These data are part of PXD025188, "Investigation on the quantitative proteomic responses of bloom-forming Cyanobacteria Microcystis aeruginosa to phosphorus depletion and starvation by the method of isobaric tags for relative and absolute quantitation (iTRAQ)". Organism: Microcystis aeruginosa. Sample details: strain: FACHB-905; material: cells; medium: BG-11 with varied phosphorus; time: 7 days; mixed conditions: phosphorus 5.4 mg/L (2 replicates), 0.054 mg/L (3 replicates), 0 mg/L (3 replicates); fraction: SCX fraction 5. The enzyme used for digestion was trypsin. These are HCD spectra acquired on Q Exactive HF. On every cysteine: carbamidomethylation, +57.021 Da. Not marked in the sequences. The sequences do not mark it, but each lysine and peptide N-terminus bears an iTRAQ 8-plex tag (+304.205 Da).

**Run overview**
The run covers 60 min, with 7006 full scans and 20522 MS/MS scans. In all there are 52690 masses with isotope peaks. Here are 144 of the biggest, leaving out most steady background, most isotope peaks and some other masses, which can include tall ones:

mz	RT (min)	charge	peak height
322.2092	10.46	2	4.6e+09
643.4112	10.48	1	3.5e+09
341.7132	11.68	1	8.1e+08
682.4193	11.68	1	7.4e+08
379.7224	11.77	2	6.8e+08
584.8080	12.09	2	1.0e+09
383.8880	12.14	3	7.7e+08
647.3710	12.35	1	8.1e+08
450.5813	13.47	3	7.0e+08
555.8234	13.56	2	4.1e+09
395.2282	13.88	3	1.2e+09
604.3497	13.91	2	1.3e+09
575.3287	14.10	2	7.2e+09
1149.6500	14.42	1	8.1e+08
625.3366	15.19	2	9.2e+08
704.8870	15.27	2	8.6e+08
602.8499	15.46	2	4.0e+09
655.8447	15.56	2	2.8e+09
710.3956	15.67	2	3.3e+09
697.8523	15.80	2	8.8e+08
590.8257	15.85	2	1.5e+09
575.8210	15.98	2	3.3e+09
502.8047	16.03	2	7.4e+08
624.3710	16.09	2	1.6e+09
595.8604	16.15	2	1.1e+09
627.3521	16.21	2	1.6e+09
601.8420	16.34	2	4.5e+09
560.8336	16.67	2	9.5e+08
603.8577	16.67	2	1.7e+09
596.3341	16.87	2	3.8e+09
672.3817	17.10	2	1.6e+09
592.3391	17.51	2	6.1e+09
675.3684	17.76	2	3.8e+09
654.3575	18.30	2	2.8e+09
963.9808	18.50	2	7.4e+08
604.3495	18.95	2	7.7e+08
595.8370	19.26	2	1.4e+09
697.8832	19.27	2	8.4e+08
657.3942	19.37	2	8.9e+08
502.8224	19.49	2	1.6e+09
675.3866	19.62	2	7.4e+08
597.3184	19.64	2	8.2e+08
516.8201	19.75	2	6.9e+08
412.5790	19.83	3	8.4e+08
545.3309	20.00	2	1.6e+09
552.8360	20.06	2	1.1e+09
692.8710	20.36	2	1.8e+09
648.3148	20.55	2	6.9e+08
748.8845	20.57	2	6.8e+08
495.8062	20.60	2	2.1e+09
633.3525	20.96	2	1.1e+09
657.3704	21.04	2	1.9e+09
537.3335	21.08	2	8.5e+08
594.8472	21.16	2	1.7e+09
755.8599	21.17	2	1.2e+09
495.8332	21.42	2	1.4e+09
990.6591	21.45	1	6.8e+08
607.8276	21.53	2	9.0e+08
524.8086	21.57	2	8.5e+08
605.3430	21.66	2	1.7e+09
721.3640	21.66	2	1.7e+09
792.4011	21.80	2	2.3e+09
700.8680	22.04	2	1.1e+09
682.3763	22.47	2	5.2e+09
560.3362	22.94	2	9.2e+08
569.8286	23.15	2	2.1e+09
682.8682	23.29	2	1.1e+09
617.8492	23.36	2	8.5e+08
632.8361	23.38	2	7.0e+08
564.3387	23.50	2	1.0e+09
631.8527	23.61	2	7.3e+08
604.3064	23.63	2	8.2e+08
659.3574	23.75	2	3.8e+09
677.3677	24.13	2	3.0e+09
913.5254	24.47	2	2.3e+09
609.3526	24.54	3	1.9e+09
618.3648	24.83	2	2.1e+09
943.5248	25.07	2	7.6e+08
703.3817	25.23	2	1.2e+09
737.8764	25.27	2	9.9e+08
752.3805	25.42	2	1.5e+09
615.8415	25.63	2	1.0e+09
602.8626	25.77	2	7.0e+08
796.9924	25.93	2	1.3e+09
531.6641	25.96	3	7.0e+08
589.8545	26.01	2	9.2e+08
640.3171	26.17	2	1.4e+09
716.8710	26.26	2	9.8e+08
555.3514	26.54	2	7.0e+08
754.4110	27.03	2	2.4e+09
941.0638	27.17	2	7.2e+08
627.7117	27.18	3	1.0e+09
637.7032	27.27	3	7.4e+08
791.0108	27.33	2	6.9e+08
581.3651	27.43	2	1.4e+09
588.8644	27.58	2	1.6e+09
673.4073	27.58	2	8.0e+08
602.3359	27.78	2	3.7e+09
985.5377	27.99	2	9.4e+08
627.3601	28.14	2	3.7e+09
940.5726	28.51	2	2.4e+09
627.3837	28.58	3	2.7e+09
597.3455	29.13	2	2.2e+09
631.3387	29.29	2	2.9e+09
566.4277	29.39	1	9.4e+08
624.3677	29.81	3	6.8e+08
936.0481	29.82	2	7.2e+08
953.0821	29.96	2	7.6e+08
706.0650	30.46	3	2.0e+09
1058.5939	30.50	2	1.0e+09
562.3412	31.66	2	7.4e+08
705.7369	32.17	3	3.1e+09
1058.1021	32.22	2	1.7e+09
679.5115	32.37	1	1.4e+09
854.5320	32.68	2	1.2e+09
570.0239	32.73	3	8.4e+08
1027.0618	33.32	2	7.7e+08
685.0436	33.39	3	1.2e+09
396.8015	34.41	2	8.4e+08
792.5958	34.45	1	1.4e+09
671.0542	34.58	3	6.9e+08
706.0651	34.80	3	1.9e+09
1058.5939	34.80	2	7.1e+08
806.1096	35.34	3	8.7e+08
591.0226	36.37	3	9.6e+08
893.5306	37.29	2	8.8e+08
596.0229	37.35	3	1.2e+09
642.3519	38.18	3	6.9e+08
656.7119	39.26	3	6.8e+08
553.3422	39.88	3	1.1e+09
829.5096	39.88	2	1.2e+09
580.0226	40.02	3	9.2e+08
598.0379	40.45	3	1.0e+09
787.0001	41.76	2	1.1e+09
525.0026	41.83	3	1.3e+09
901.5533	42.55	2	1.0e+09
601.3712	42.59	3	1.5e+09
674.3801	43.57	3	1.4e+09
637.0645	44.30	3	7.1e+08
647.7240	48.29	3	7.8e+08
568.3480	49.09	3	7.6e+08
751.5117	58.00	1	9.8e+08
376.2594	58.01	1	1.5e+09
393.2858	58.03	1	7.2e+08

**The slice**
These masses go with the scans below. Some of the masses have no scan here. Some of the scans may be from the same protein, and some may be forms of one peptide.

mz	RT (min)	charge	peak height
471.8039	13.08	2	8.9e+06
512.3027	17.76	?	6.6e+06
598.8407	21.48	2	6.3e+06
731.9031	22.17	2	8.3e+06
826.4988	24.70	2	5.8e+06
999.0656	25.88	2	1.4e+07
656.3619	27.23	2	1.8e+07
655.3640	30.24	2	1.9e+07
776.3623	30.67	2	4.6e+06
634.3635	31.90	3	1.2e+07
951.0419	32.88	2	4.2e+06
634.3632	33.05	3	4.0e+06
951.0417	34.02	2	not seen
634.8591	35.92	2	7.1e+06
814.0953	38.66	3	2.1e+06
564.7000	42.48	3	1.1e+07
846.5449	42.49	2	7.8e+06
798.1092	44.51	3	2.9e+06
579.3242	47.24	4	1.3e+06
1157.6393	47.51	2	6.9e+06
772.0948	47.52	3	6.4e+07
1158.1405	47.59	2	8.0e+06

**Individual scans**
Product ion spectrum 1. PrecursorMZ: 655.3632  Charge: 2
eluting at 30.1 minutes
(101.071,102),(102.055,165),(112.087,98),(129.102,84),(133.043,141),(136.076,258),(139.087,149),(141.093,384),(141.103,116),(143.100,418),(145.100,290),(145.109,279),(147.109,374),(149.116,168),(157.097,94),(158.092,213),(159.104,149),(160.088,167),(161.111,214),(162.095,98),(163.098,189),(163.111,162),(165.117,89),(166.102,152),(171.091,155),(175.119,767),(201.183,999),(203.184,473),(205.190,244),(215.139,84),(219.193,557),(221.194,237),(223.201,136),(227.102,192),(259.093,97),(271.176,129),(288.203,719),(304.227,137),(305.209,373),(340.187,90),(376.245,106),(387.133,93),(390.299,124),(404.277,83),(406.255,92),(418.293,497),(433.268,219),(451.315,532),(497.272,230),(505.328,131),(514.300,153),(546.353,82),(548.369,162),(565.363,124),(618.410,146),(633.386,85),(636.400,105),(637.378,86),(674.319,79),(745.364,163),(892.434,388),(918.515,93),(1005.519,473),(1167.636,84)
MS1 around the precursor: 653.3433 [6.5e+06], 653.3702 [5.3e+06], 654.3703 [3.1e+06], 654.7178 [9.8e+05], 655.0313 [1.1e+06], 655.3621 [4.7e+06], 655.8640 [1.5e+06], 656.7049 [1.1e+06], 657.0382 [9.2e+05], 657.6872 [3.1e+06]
Fragment matches:
175.119,y1 +R
288.203,y2 +L
514.300,y4 +PE
674.319,y5 +C
745.364,y6 +A
892.434,y7 +F
418.293,b1 +I
565.363,b2 +F
636.400,b3 +A
158.092,y1-NH3
271.176,y2-NH3
497.272,y4-NH3
390.299,a1
340.187,int. PEL
387.133,int. CPE
102.055,imm(E)
112.087,imm(R-NH3)
133.043,imm(C(cam))
Candidate sequences:
1) IFACPELR, firm, 99%
Source protein: Aspartate-semialdehyde dehydrogenase (asd, B0JL92)

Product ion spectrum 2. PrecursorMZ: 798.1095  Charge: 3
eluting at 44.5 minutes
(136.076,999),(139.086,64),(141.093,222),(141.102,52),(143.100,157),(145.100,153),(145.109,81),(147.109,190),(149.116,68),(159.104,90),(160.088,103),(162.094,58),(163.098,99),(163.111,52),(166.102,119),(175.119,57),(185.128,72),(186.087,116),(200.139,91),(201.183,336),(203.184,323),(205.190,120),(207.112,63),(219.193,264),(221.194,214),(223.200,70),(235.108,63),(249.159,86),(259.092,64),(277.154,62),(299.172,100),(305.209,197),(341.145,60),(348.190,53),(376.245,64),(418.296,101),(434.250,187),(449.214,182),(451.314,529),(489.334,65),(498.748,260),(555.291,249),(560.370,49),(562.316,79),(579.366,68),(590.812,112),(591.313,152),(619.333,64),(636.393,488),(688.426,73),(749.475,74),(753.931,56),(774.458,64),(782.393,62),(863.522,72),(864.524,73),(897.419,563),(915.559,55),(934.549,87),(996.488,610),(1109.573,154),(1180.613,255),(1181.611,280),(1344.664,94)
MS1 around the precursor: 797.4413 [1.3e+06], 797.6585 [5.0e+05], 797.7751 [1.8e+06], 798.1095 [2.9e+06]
Fragment matches:
451.314,y1 +K
782.393,b4
996.488,b6 +VD
1109.573,b7 +I
Candidate sequences:
1) SFQDVDIVLASAGGSTSK selected as M+2, tentative, 50%
2) SFQDDVIVLASAGGSTSK selected as M+2, speculative, 5%
3) other, tentative, 45%
Two adjacent residues could be the other way round.
Source protein: Aspartate-semialdehyde dehydrogenase (asd, B0JL92), if the peptide is right

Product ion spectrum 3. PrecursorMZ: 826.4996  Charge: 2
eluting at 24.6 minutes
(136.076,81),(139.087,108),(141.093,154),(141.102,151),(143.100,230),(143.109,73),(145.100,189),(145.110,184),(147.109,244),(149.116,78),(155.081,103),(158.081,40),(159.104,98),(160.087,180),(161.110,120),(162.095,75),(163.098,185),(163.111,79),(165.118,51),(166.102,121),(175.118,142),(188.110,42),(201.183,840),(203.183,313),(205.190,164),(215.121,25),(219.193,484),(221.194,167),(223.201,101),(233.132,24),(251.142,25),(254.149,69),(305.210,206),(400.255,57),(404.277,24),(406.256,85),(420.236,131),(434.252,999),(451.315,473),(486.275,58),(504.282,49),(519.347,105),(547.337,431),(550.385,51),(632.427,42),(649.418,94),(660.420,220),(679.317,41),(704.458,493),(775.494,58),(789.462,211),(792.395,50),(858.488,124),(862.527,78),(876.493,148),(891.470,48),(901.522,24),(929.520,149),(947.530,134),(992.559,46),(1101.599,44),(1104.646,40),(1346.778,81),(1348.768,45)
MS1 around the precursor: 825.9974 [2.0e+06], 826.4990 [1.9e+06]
Fragment matches:
451.315,y1 +K
550.385,y2 +V
704.458,y4 +PG
775.494,y5 +A
862.527,y6 +S
1104.646,y8 +LQ[Deamidated]
434.252,b1 +E
547.337,b2 +I
660.420,b3 +L
789.462,b4 +Q[Deamidated]
876.493,b5 +S
947.530,b6 +A
1101.599,b8 +PG
858.488,b5-H2O
929.520,b6-H2O
406.256,a1
519.347,a2
632.427,a3
254.149,int. PGV
305.210,intact tag
Candidate sequences:
1) EILQ[Deamidated]SAPGVK selected as M+1, good, 90%
Source protein: Aspartate-semialdehyde dehydrogenase (asd, B0JL92)

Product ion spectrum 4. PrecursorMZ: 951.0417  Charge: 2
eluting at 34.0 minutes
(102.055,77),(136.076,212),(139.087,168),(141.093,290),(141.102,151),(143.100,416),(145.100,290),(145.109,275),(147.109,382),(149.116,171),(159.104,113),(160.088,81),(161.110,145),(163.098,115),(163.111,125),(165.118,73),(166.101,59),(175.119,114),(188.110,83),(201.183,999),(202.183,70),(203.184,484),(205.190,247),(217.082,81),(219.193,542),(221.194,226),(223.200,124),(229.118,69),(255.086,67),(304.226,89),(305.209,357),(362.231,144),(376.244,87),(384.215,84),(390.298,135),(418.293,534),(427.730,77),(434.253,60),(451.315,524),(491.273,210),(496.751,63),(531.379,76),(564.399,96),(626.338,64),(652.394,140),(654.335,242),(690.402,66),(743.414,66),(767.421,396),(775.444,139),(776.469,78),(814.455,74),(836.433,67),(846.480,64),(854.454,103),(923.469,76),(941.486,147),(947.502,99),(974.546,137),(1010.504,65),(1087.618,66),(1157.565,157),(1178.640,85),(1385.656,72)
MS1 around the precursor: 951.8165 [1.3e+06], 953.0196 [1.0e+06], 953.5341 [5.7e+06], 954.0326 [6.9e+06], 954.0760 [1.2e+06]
Fragment matches:
451.315,y1 +K
743.414,y3 +YE
814.455,y4 +A
418.293,b1 +I
531.379,b2 +L
775.444,b4 +ED
846.480,b5 +A
974.546,b6 +Q
1087.618,b7 +I
390.298,a1
102.055,imm(E)
136.076,imm(Y)
305.209,intact tag
Candidate sequences:
1) ILEDAQIAYEK, firm, 99%
Source protein: Uncharacterized protein (MAE_51710, B0JXA6)

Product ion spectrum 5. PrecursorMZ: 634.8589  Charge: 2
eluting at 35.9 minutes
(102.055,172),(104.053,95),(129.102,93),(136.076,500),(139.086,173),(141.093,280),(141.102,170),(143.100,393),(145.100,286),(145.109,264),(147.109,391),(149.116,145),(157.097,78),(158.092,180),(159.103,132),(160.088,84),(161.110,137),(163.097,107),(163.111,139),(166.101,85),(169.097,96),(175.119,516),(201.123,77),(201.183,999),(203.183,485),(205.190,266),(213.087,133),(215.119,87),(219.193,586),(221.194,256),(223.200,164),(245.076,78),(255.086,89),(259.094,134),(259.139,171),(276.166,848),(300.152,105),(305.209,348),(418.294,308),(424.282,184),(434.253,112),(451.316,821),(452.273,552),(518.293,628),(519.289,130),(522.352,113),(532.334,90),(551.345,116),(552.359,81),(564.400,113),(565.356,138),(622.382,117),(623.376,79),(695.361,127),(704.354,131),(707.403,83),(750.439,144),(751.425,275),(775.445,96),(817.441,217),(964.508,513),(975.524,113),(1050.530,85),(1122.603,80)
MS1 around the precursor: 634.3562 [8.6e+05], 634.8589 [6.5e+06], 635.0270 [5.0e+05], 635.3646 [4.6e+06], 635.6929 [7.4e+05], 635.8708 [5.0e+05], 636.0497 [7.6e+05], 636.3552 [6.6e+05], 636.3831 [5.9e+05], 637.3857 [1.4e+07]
Fragment matches:
175.119,y1 +R
276.166,y2 +T
518.293,y4 +LE
704.354,y6 +AD
817.441,y7 +L
452.273,b1 +F
565.356,b2 +L
751.425,b4 +AD
158.092,y1-NH3
259.139,y2-NH3
424.282,a1
300.152,int. LAD
102.055,imm(E)
Candidate sequences:
1) FLADLETR, firm, 98%
Source protein: G domain-containing protein (MAE_12600, B0JT38)

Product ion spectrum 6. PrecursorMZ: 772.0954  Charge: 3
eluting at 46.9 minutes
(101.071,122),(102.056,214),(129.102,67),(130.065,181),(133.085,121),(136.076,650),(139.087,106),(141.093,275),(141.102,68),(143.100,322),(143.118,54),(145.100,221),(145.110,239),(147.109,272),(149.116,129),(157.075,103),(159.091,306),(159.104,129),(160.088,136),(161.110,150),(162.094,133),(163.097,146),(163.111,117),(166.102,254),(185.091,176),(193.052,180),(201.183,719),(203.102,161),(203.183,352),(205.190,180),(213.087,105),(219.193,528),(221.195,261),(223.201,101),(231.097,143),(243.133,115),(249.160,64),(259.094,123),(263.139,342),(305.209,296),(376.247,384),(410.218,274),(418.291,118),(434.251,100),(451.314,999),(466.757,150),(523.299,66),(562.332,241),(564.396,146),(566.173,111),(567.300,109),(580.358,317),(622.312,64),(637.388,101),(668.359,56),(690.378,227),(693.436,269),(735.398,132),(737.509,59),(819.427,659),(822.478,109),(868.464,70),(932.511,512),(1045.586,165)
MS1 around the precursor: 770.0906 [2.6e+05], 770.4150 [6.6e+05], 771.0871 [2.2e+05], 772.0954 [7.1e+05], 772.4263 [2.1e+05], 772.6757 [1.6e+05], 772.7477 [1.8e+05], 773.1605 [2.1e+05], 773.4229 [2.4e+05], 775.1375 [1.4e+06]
Fragment matches:
451.314,y1 +K
580.358,y2 +E
693.436,y3 +L
822.478,y4 +E
376.247,b1 +A
562.332,b2 +W
690.378,b3 +Q
819.427,b4 +E
932.511,b5 +L
1045.586,b6 +I
868.464,y13-NH3 2+
101.071,imm(Q)
102.056,imm(E)
159.091,imm(W)
305.209,intact tag
Candidate sequences:
1) AWQELISSATTELEK, firm, 99%
Source protein: Uncharacterized protein (MAE_51710, B0JXA6)

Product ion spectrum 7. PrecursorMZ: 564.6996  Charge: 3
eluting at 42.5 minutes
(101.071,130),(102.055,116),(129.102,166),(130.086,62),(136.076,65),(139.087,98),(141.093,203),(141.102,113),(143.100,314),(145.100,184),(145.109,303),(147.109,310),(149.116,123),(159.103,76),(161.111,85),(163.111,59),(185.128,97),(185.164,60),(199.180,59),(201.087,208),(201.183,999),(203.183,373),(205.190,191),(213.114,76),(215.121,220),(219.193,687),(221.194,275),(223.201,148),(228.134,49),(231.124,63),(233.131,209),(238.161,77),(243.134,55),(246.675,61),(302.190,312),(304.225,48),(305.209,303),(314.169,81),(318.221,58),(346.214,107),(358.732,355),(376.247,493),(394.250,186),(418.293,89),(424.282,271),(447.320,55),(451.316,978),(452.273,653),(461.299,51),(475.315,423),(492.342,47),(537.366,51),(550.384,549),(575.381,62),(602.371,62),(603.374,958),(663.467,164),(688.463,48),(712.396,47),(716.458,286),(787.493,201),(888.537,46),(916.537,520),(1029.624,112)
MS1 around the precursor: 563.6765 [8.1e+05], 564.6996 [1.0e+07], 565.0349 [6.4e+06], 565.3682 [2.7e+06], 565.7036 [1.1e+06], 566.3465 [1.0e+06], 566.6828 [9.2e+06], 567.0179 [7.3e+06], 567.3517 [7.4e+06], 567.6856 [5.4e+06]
Fragment matches:
451.316,y1 +K
550.384,y2 +V
663.467,y3 +L
376.247,b1 +A
475.315,b2 +V
603.374,b3 +Q
716.458,b4 +I
787.493,b5 +A
916.537,b6 +E
1029.624,b7 +L
447.320,a2
575.381,a3
688.463,a4
888.537,a6
314.169,int. IAE
101.071,imm(Q)
102.055,imm(E)
305.209,intact tag
Candidate sequences:
1) AVQIAELLVK, firm, 99%
Source protein: Aspartate-semialdehyde dehydrogenase (asd, B0JL92)

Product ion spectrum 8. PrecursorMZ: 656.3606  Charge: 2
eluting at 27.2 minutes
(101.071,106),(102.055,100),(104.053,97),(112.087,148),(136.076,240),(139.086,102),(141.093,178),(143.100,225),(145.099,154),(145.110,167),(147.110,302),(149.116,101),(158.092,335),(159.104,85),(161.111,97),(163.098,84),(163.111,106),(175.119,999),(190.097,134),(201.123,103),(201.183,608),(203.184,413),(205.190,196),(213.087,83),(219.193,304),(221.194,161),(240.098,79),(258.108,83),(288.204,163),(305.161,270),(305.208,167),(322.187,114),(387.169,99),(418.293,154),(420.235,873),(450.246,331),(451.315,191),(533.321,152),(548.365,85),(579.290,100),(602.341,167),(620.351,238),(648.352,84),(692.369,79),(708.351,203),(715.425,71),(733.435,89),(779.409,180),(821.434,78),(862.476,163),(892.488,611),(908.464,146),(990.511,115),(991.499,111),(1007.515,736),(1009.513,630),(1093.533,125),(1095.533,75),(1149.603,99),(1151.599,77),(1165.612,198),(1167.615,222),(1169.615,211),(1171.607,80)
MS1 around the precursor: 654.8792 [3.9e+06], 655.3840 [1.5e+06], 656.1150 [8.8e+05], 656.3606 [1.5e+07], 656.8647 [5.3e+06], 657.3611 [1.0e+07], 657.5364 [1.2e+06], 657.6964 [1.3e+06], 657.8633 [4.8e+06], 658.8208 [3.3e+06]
Fragment matches:
175.119,y1 +R
322.187,y2 +F
450.246,y3 +Q
579.290,y4 +E
692.369,y5 +I
779.409,y6 +S
892.488,y7 +L
420.235,b1 +N[Deamidated]
533.321,b2 +L
620.351,b3 +S
733.435,b4 +I
862.476,b5 +E
158.092,y1-NH3
305.161,y2-NH3
602.341,b3-H2O
715.425,b4-H2O
101.071,imm(Q)
102.055,imm(E)
112.087,imm(R-NH3)
Candidate sequences:
1) N[Deamidated]LSIEQFR, firm, 99%
Source protein: G domain-containing protein (MAE_12600, B0JT38)

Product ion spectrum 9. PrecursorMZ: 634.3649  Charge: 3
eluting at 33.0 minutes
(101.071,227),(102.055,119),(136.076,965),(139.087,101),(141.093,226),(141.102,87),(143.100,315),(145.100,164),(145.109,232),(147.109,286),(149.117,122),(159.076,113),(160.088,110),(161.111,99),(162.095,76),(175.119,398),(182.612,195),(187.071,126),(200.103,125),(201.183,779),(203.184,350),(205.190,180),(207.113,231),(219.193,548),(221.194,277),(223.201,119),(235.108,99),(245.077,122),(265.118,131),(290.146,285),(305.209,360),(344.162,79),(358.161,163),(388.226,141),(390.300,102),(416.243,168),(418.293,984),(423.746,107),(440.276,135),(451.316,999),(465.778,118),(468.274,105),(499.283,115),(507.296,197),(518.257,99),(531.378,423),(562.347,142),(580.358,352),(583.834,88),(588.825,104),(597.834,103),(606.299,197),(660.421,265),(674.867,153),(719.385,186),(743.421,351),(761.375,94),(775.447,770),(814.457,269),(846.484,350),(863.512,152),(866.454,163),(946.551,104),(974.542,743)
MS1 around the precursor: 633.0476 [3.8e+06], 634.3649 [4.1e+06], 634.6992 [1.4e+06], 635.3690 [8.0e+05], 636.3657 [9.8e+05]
The same neutral mass as scan 4, at another charge. The peaks in common include that scan's b1, b2, b4, b5, b6, y1, y3 and y4.
Fragment matches:
451.316,y1 +K
580.358,y2 +E
743.421,y3 +Y
814.457,y4 +A
418.293,b1 +I
531.378,b2 +L
660.421,b3 +E
775.447,b4 +D
846.484,b5 +A
974.542,b6 +Q
562.347,y2-H2O
390.300,a1
946.551,a6
159.076,int. DA-CO
187.071,int. DA
200.103,int. AQ
207.113,int. AY-CO
235.108,int. AY
245.077,int. ED
358.161,int. LED
101.071,imm(Q)
102.055,imm(E)
136.076,imm(Y)
305.209,intact tag
Candidate sequences:
1) ILEDAQIAYEK, firm, 99%
Source protein: Uncharacterized protein (MAE_51710, B0JXA6)

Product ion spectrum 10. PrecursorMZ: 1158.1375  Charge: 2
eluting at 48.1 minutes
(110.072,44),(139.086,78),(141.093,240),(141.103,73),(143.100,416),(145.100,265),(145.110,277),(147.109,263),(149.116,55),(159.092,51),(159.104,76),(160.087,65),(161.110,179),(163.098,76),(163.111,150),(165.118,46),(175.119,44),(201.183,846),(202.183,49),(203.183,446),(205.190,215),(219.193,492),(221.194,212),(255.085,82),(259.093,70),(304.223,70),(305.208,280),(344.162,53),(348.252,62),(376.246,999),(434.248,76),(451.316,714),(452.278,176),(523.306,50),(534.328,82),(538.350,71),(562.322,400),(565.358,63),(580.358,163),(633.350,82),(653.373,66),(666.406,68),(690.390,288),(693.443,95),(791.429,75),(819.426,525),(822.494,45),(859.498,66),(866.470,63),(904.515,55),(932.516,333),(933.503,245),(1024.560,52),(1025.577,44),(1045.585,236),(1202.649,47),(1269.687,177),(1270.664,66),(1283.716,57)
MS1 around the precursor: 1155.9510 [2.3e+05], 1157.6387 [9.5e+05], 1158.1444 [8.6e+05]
Fragment matches:
451.316,y1 +K
580.358,y2 +E
693.443,y3 +L
822.494,y4 +E
1024.560,y6 +TT
1269.687,y9 +SSA
376.246,b1 +A
562.322,b2 +W
690.390,b3 +Q
819.426,b4 +E
932.516,b5 +L
1045.585,b6 +I
1202.649,b8-NH3
348.252,a1
534.328,a2
791.429,a4
904.515,a5
159.092,imm(W)
Candidate sequences:
1) AWQELISSATTELEK selected as M+1, firm, 99%
Source protein: Uncharacterized protein (MAE_51710, B0JXA6)

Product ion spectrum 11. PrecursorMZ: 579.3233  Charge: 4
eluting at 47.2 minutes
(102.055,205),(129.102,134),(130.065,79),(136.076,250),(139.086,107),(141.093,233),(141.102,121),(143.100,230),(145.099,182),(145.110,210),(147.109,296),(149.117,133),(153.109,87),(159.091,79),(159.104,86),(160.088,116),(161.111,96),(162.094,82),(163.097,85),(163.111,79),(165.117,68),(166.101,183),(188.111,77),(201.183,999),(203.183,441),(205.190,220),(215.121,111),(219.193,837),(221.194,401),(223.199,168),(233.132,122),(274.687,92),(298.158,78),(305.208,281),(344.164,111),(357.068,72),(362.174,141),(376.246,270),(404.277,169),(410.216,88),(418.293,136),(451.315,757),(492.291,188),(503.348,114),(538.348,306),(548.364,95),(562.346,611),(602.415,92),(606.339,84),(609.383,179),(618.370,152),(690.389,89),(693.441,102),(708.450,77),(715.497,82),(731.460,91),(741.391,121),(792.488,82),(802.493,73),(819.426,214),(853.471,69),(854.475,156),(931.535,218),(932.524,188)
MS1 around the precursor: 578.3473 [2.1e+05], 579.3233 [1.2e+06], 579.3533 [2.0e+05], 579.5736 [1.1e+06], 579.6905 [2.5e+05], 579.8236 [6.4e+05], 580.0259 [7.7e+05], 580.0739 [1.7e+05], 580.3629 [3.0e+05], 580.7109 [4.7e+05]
Same neutral mass as scan 6, in a different charge state and at about the same time. Recurring here: that scan's b1, b3, b4, b5, y1 and y3.
Fragment matches:
451.315,y1 +K
693.441,y3 +LE
376.246,b1 +A
690.389,b3 +WQ
819.426,b4 +E
932.524,b5 +L
562.346,y2-H2O
102.055,imm(E)
159.091,imm(W)
Candidate sequences:
1) AWQELISSATTELEK, good, 90%
Source protein: Uncharacterized protein (MAE_51710, B0JXA6)
Likely co-fragmented peptide: VVDLAEVVASK (3+, m/z 580.02): b2 503.348, y2 538.348, y3 609.383, b3 618.370, y4 708.450, b4 731.460, b5 802.493, b6 931.535

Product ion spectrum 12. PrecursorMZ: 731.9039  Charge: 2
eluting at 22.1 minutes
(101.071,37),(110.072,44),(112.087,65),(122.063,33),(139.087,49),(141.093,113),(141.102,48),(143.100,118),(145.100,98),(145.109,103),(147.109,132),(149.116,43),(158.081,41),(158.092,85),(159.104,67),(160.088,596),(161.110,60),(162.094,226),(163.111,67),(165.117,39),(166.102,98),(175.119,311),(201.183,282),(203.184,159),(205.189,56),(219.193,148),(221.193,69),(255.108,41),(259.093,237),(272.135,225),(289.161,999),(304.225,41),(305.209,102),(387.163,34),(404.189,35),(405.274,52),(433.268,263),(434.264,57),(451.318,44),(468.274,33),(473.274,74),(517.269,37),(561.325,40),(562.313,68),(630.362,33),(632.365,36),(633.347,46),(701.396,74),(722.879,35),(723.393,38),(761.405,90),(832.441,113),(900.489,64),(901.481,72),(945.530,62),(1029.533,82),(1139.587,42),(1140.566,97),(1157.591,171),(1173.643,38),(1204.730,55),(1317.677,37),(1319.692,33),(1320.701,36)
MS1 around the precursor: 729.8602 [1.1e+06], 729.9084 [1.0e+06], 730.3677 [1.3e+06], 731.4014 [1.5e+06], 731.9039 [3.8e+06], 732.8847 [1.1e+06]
Fragment matches:
175.119,y1 +R
289.161,y2 +N
404.189,y3 +D
517.269,y4 +L
630.362,y5 +I
701.396,y6 +A
900.489,y8 +AQ
562.313,b2 +EQ
633.347,b3 +A
761.405,b4 +Q
832.441,b5 +A
945.530,b6 +I
1173.643,b8 +LD
158.092,y1-NH3
272.135,y2-NH3
387.163,y3-NH3
722.879,parent-NH3 2+
101.071,imm(Q)
112.087,imm(R-NH3)
Candidate sequences:
1) EQAQAILDNR selected as M+1, good, 95%
Source protein: Aspartate-semialdehyde dehydrogenase (asd, B0JL92)

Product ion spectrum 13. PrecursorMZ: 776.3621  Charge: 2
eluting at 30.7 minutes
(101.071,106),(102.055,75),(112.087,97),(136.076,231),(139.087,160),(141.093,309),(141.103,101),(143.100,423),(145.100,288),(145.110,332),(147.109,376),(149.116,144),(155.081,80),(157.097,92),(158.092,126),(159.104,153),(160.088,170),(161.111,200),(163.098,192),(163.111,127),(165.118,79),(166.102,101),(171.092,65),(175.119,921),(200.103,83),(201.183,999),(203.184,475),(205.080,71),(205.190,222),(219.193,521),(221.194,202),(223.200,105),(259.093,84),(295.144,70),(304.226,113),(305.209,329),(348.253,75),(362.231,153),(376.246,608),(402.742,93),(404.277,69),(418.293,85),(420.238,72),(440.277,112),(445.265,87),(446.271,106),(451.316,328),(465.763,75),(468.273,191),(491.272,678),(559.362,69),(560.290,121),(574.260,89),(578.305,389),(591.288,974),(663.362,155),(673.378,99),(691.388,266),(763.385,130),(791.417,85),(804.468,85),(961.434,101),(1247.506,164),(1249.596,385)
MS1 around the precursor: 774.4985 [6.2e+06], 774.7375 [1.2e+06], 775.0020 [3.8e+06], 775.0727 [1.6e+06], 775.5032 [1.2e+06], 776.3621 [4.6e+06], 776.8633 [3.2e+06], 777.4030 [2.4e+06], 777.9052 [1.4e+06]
Fragment matches:
175.119,y1 +R
591.288,y5
468.273,b1 +Y
961.434,b5
158.092,y1-NH3
574.260,y5-NH3
440.277,a1
112.087,imm(R-NH3)
136.076,imm(Y)
Candidate sequences:
1) YCAFDGPFDR, tentative, 50%
2) other, tentative, 50%
Source protein: Nucleotide-diphospho-sugar transferases superfamily (MAE_49920, B0JWS7), if the peptide is right

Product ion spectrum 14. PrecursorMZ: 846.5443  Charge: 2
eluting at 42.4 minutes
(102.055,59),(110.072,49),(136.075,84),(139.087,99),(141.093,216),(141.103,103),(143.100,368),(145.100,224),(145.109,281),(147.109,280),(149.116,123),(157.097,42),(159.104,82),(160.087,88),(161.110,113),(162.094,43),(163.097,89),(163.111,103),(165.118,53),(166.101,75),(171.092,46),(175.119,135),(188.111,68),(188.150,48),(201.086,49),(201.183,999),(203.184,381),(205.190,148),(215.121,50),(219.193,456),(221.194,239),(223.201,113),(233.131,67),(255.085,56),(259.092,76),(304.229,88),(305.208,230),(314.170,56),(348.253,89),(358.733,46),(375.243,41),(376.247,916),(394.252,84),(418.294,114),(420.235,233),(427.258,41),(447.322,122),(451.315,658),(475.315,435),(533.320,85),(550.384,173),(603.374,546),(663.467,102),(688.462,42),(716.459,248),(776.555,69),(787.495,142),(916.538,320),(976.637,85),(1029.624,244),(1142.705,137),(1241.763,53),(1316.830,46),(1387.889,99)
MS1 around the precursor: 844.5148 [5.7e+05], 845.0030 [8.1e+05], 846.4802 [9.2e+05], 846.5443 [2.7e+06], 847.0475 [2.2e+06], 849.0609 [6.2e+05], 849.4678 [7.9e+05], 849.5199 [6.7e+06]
Same neutral mass as scan 7, at another charge and at about the same time. Shared peaks include that scan's b3, b4, b5, b6, b7, y1, y2 and y3.
Fragment matches:
451.315,y1 +K
550.384,y2 +V
663.467,y3 +L
776.555,y4 +L
976.637,y6 +AE
1316.830,y9 +VQI
376.247,b1 +A
475.315,b2 +V
603.374,b3 +Q
716.459,b4 +I
787.495,b5 +A
916.538,b6 +E
1029.624,b7 +L
1142.705,b8 +L
1241.763,b9 +V
348.253,a1
447.322,a2
688.462,a4
314.170,int. IAE
102.055,imm(E)
305.208,intact tag
Candidate sequences:
1) AVQIAELLVK, firm, 99%
Source protein: Aspartate-semialdehyde dehydrogenase (asd, B0JL92)

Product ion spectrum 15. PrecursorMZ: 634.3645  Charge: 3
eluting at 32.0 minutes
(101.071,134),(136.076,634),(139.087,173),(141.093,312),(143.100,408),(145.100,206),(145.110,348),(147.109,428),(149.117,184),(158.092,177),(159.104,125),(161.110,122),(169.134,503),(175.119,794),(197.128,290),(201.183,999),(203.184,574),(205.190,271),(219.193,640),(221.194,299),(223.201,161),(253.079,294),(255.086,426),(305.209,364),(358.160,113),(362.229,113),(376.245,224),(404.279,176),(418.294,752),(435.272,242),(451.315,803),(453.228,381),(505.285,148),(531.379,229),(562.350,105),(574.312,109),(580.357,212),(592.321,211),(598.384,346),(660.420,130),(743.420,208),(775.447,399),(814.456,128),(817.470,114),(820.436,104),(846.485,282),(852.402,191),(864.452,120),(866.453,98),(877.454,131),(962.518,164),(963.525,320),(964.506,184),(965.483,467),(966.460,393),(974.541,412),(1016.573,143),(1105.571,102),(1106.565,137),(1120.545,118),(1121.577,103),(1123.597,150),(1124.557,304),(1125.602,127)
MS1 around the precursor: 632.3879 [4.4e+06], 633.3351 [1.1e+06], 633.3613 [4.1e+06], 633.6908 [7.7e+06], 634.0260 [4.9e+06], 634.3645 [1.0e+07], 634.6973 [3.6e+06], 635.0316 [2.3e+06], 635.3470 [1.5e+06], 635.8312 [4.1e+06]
Same precursor as scan 9. Recurring here: that scan's b3, b4, b5, b6, y1, y2, y3 and y4.
Fragment matches:
451.315,y1 +K
580.357,y2 +E
743.420,y3 +Y
814.456,y4 +A
418.294,b1 +I
531.379,b2 +L
660.420,b3 +E
775.447,b4 +D
846.485,b5 +A
974.541,b6 +Q
562.350,y2-H2O
358.160,int. LED
101.071,imm(Q)
136.076,imm(Y)
305.209,intact tag
Candidate sequences:
1) ILEDAQIAYEK, firm, 99%
Source protein: Uncharacterized protein (MAE_51710, B0JXA6)

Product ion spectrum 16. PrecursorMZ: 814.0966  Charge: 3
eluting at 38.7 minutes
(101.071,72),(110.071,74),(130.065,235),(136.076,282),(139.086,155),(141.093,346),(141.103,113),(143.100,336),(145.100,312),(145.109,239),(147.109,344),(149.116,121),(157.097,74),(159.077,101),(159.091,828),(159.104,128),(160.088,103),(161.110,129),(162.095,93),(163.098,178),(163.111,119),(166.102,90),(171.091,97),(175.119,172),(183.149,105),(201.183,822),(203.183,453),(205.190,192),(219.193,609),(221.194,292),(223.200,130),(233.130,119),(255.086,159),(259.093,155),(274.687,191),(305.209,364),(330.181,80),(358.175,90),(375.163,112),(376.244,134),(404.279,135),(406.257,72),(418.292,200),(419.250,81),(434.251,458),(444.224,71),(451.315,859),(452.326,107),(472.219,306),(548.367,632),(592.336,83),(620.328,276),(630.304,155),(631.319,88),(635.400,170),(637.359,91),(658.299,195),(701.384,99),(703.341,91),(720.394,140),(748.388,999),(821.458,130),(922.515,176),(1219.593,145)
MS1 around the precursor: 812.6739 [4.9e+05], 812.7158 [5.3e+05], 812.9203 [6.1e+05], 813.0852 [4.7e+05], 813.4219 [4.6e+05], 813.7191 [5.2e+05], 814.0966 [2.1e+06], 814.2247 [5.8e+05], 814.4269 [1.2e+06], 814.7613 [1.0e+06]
Fragment matches:
451.315,y1 +K
548.367,y2 +P
274.687,y2 2+
635.400,y3 +S
821.458,y5 +GE
922.515,y6 +T
434.251,b1 +E
620.328,b2 +W
748.388,b3 +Q
1219.593,b7
406.257,a1
592.336,a2
720.394,a3
358.175,int. PPY
375.163,int. PYN
472.219,int. PPYN
101.071,imm(Q)
136.076,imm(Y)
159.091,imm(W)
305.209,intact tag
Candidate sequences:
1) EWQPPYNWLTGESPK, firm, 99%
Source protein: G domain-containing protein (MAE_12600, B0JT38)

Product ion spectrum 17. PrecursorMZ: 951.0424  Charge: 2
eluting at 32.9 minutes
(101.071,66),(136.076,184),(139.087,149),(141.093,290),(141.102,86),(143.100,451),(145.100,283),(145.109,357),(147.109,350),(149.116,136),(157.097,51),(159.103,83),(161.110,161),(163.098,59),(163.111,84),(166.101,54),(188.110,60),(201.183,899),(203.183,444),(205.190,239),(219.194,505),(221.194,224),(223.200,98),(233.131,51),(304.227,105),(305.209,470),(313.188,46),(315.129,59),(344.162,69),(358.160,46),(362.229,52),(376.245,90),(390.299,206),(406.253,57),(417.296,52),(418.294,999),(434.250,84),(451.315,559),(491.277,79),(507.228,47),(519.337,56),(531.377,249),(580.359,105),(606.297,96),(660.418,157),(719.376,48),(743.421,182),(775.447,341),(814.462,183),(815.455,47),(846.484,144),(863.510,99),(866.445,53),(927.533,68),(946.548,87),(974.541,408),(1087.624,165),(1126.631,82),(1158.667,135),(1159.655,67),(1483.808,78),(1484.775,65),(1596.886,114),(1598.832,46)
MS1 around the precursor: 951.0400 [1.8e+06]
Same precursor as scan 4. Shared peaks include that scan's b2, b4, b5, b6, b7, y1, y3 and y4.
Fragment matches:
451.315,y1 +K
580.359,y2 +E
743.421,y3 +Y
814.462,y4 +A
927.533,y5 +I
1126.631,y7 +AQ
418.294,b1 +I
531.377,b2 +L
660.418,b3 +E
775.447,b4 +D
846.484,b5 +A
974.541,b6 +Q
1087.624,b7 +I
1158.667,b8 +A
390.299,a1
946.548,a6
313.188,int. AQI
315.129,int. DAQ
358.160,int. LED
101.071,imm(Q)
136.076,imm(Y)
305.209,intact tag
Candidate sequences:
1) ILEDAQIAYEK, firm, 99%
Source protein: Uncharacterized protein (MAE_51710, B0JXA6)

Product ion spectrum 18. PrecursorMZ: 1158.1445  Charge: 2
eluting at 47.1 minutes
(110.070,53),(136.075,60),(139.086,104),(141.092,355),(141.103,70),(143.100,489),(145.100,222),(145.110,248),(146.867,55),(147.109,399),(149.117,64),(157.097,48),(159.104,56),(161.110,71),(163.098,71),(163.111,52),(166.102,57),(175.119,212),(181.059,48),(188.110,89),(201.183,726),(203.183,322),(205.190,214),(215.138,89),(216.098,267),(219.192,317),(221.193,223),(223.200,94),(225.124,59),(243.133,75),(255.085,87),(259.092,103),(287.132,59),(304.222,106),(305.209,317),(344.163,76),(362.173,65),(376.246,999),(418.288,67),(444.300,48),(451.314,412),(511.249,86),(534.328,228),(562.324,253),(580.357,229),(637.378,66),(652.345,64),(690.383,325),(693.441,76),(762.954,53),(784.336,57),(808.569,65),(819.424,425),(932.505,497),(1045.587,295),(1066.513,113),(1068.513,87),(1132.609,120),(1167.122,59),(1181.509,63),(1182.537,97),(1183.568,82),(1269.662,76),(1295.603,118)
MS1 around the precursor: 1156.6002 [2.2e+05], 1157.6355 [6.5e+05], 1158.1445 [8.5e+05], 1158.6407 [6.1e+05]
Fragment matches:
451.314,y1 +K
580.357,y2 +E
693.441,y3 +L
1269.662,y9
376.246,b1 +A
562.324,b2 +W
690.383,b3 +Q
819.424,b4 +E
932.505,b5 +L
1045.587,b6 +I
1132.609,b7 +S
534.328,a2
305.209,intact tag
Candidate sequences:
1) AWQELISSATTELEK selected as M+1, firm, 99%
Source protein: Uncharacterized protein (MAE_51710, B0JXA6)

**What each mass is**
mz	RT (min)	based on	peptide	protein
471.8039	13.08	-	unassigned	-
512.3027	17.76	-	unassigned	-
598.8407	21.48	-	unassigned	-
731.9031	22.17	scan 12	EQAQAILDNR selected as M+1	asd
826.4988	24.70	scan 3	EILQ[Deamidated]SAPGVK selected as M+1	asd
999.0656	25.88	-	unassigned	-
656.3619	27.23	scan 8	N[Deamidated]LSIEQFR	G domain-containing protein (B0JT38)
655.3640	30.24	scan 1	IFACPELR	asd
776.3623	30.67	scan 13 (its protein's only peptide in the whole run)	YCAFDGPFDR (uncertain)	Nucleotide-diphospho-sugar transferases superfamily (B0JWS7), if the peptide is right (rests on one peptide)
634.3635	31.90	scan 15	ILEDAQIAYEK	Uncharacterized protein (B0JXA6)
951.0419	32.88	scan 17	ILEDAQIAYEK	Uncharacterized protein (B0JXA6)
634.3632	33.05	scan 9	ILEDAQIAYEK	Uncharacterized protein (B0JXA6)
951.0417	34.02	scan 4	ILEDAQIAYEK	Uncharacterized protein (B0JXA6)
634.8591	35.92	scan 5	FLADLETR	G domain-containing protein (B0JT38)
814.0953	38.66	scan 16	EWQPPYNWLTGESPK	G domain-containing protein (B0JT38)
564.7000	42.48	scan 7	AVQIAELLVK	asd
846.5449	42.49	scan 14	AVQIAELLVK	asd
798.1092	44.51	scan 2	SFQDVDIVLASAGGSTSK selected as M+2 (uncertain)	asd, if the peptide is right
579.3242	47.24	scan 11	AWQELISSATTELEK	Uncharacterized protein (B0JXA6)
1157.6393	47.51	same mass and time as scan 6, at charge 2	AWQELISSATTELEK	Uncharacterized protein (B0JXA6)
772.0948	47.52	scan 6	AWQELISSATTELEK	Uncharacterized protein (B0JXA6)
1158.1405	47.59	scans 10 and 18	AWQELISSATTELEK selected as M+1	Uncharacterized protein (B0JXA6)

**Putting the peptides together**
- Scans 1, 3, 7, 12 and 14: 4 peptides of Aspartate-semialdehyde dehydrogenase (asd, B0JL92). These scans cover residues 172-181, 222-229, 262-271 and 325-334 of its 345 residues. Scan 2 may belong here too.
- Scans 4, 6, 9, 10, 11, 15, 17 and 18: 2 peptides of Uncharacterized protein (MAE_51710, B0JXA6). These scans cover residues 73-83 and 205-219 of its 224 residues.
- Scans 5, 8 and 16: 3 peptides of G domain-containing protein (MAE_12600, B0JT38). These scans cover residues 408-422, 481-488 and 602-609 of its 623 residues.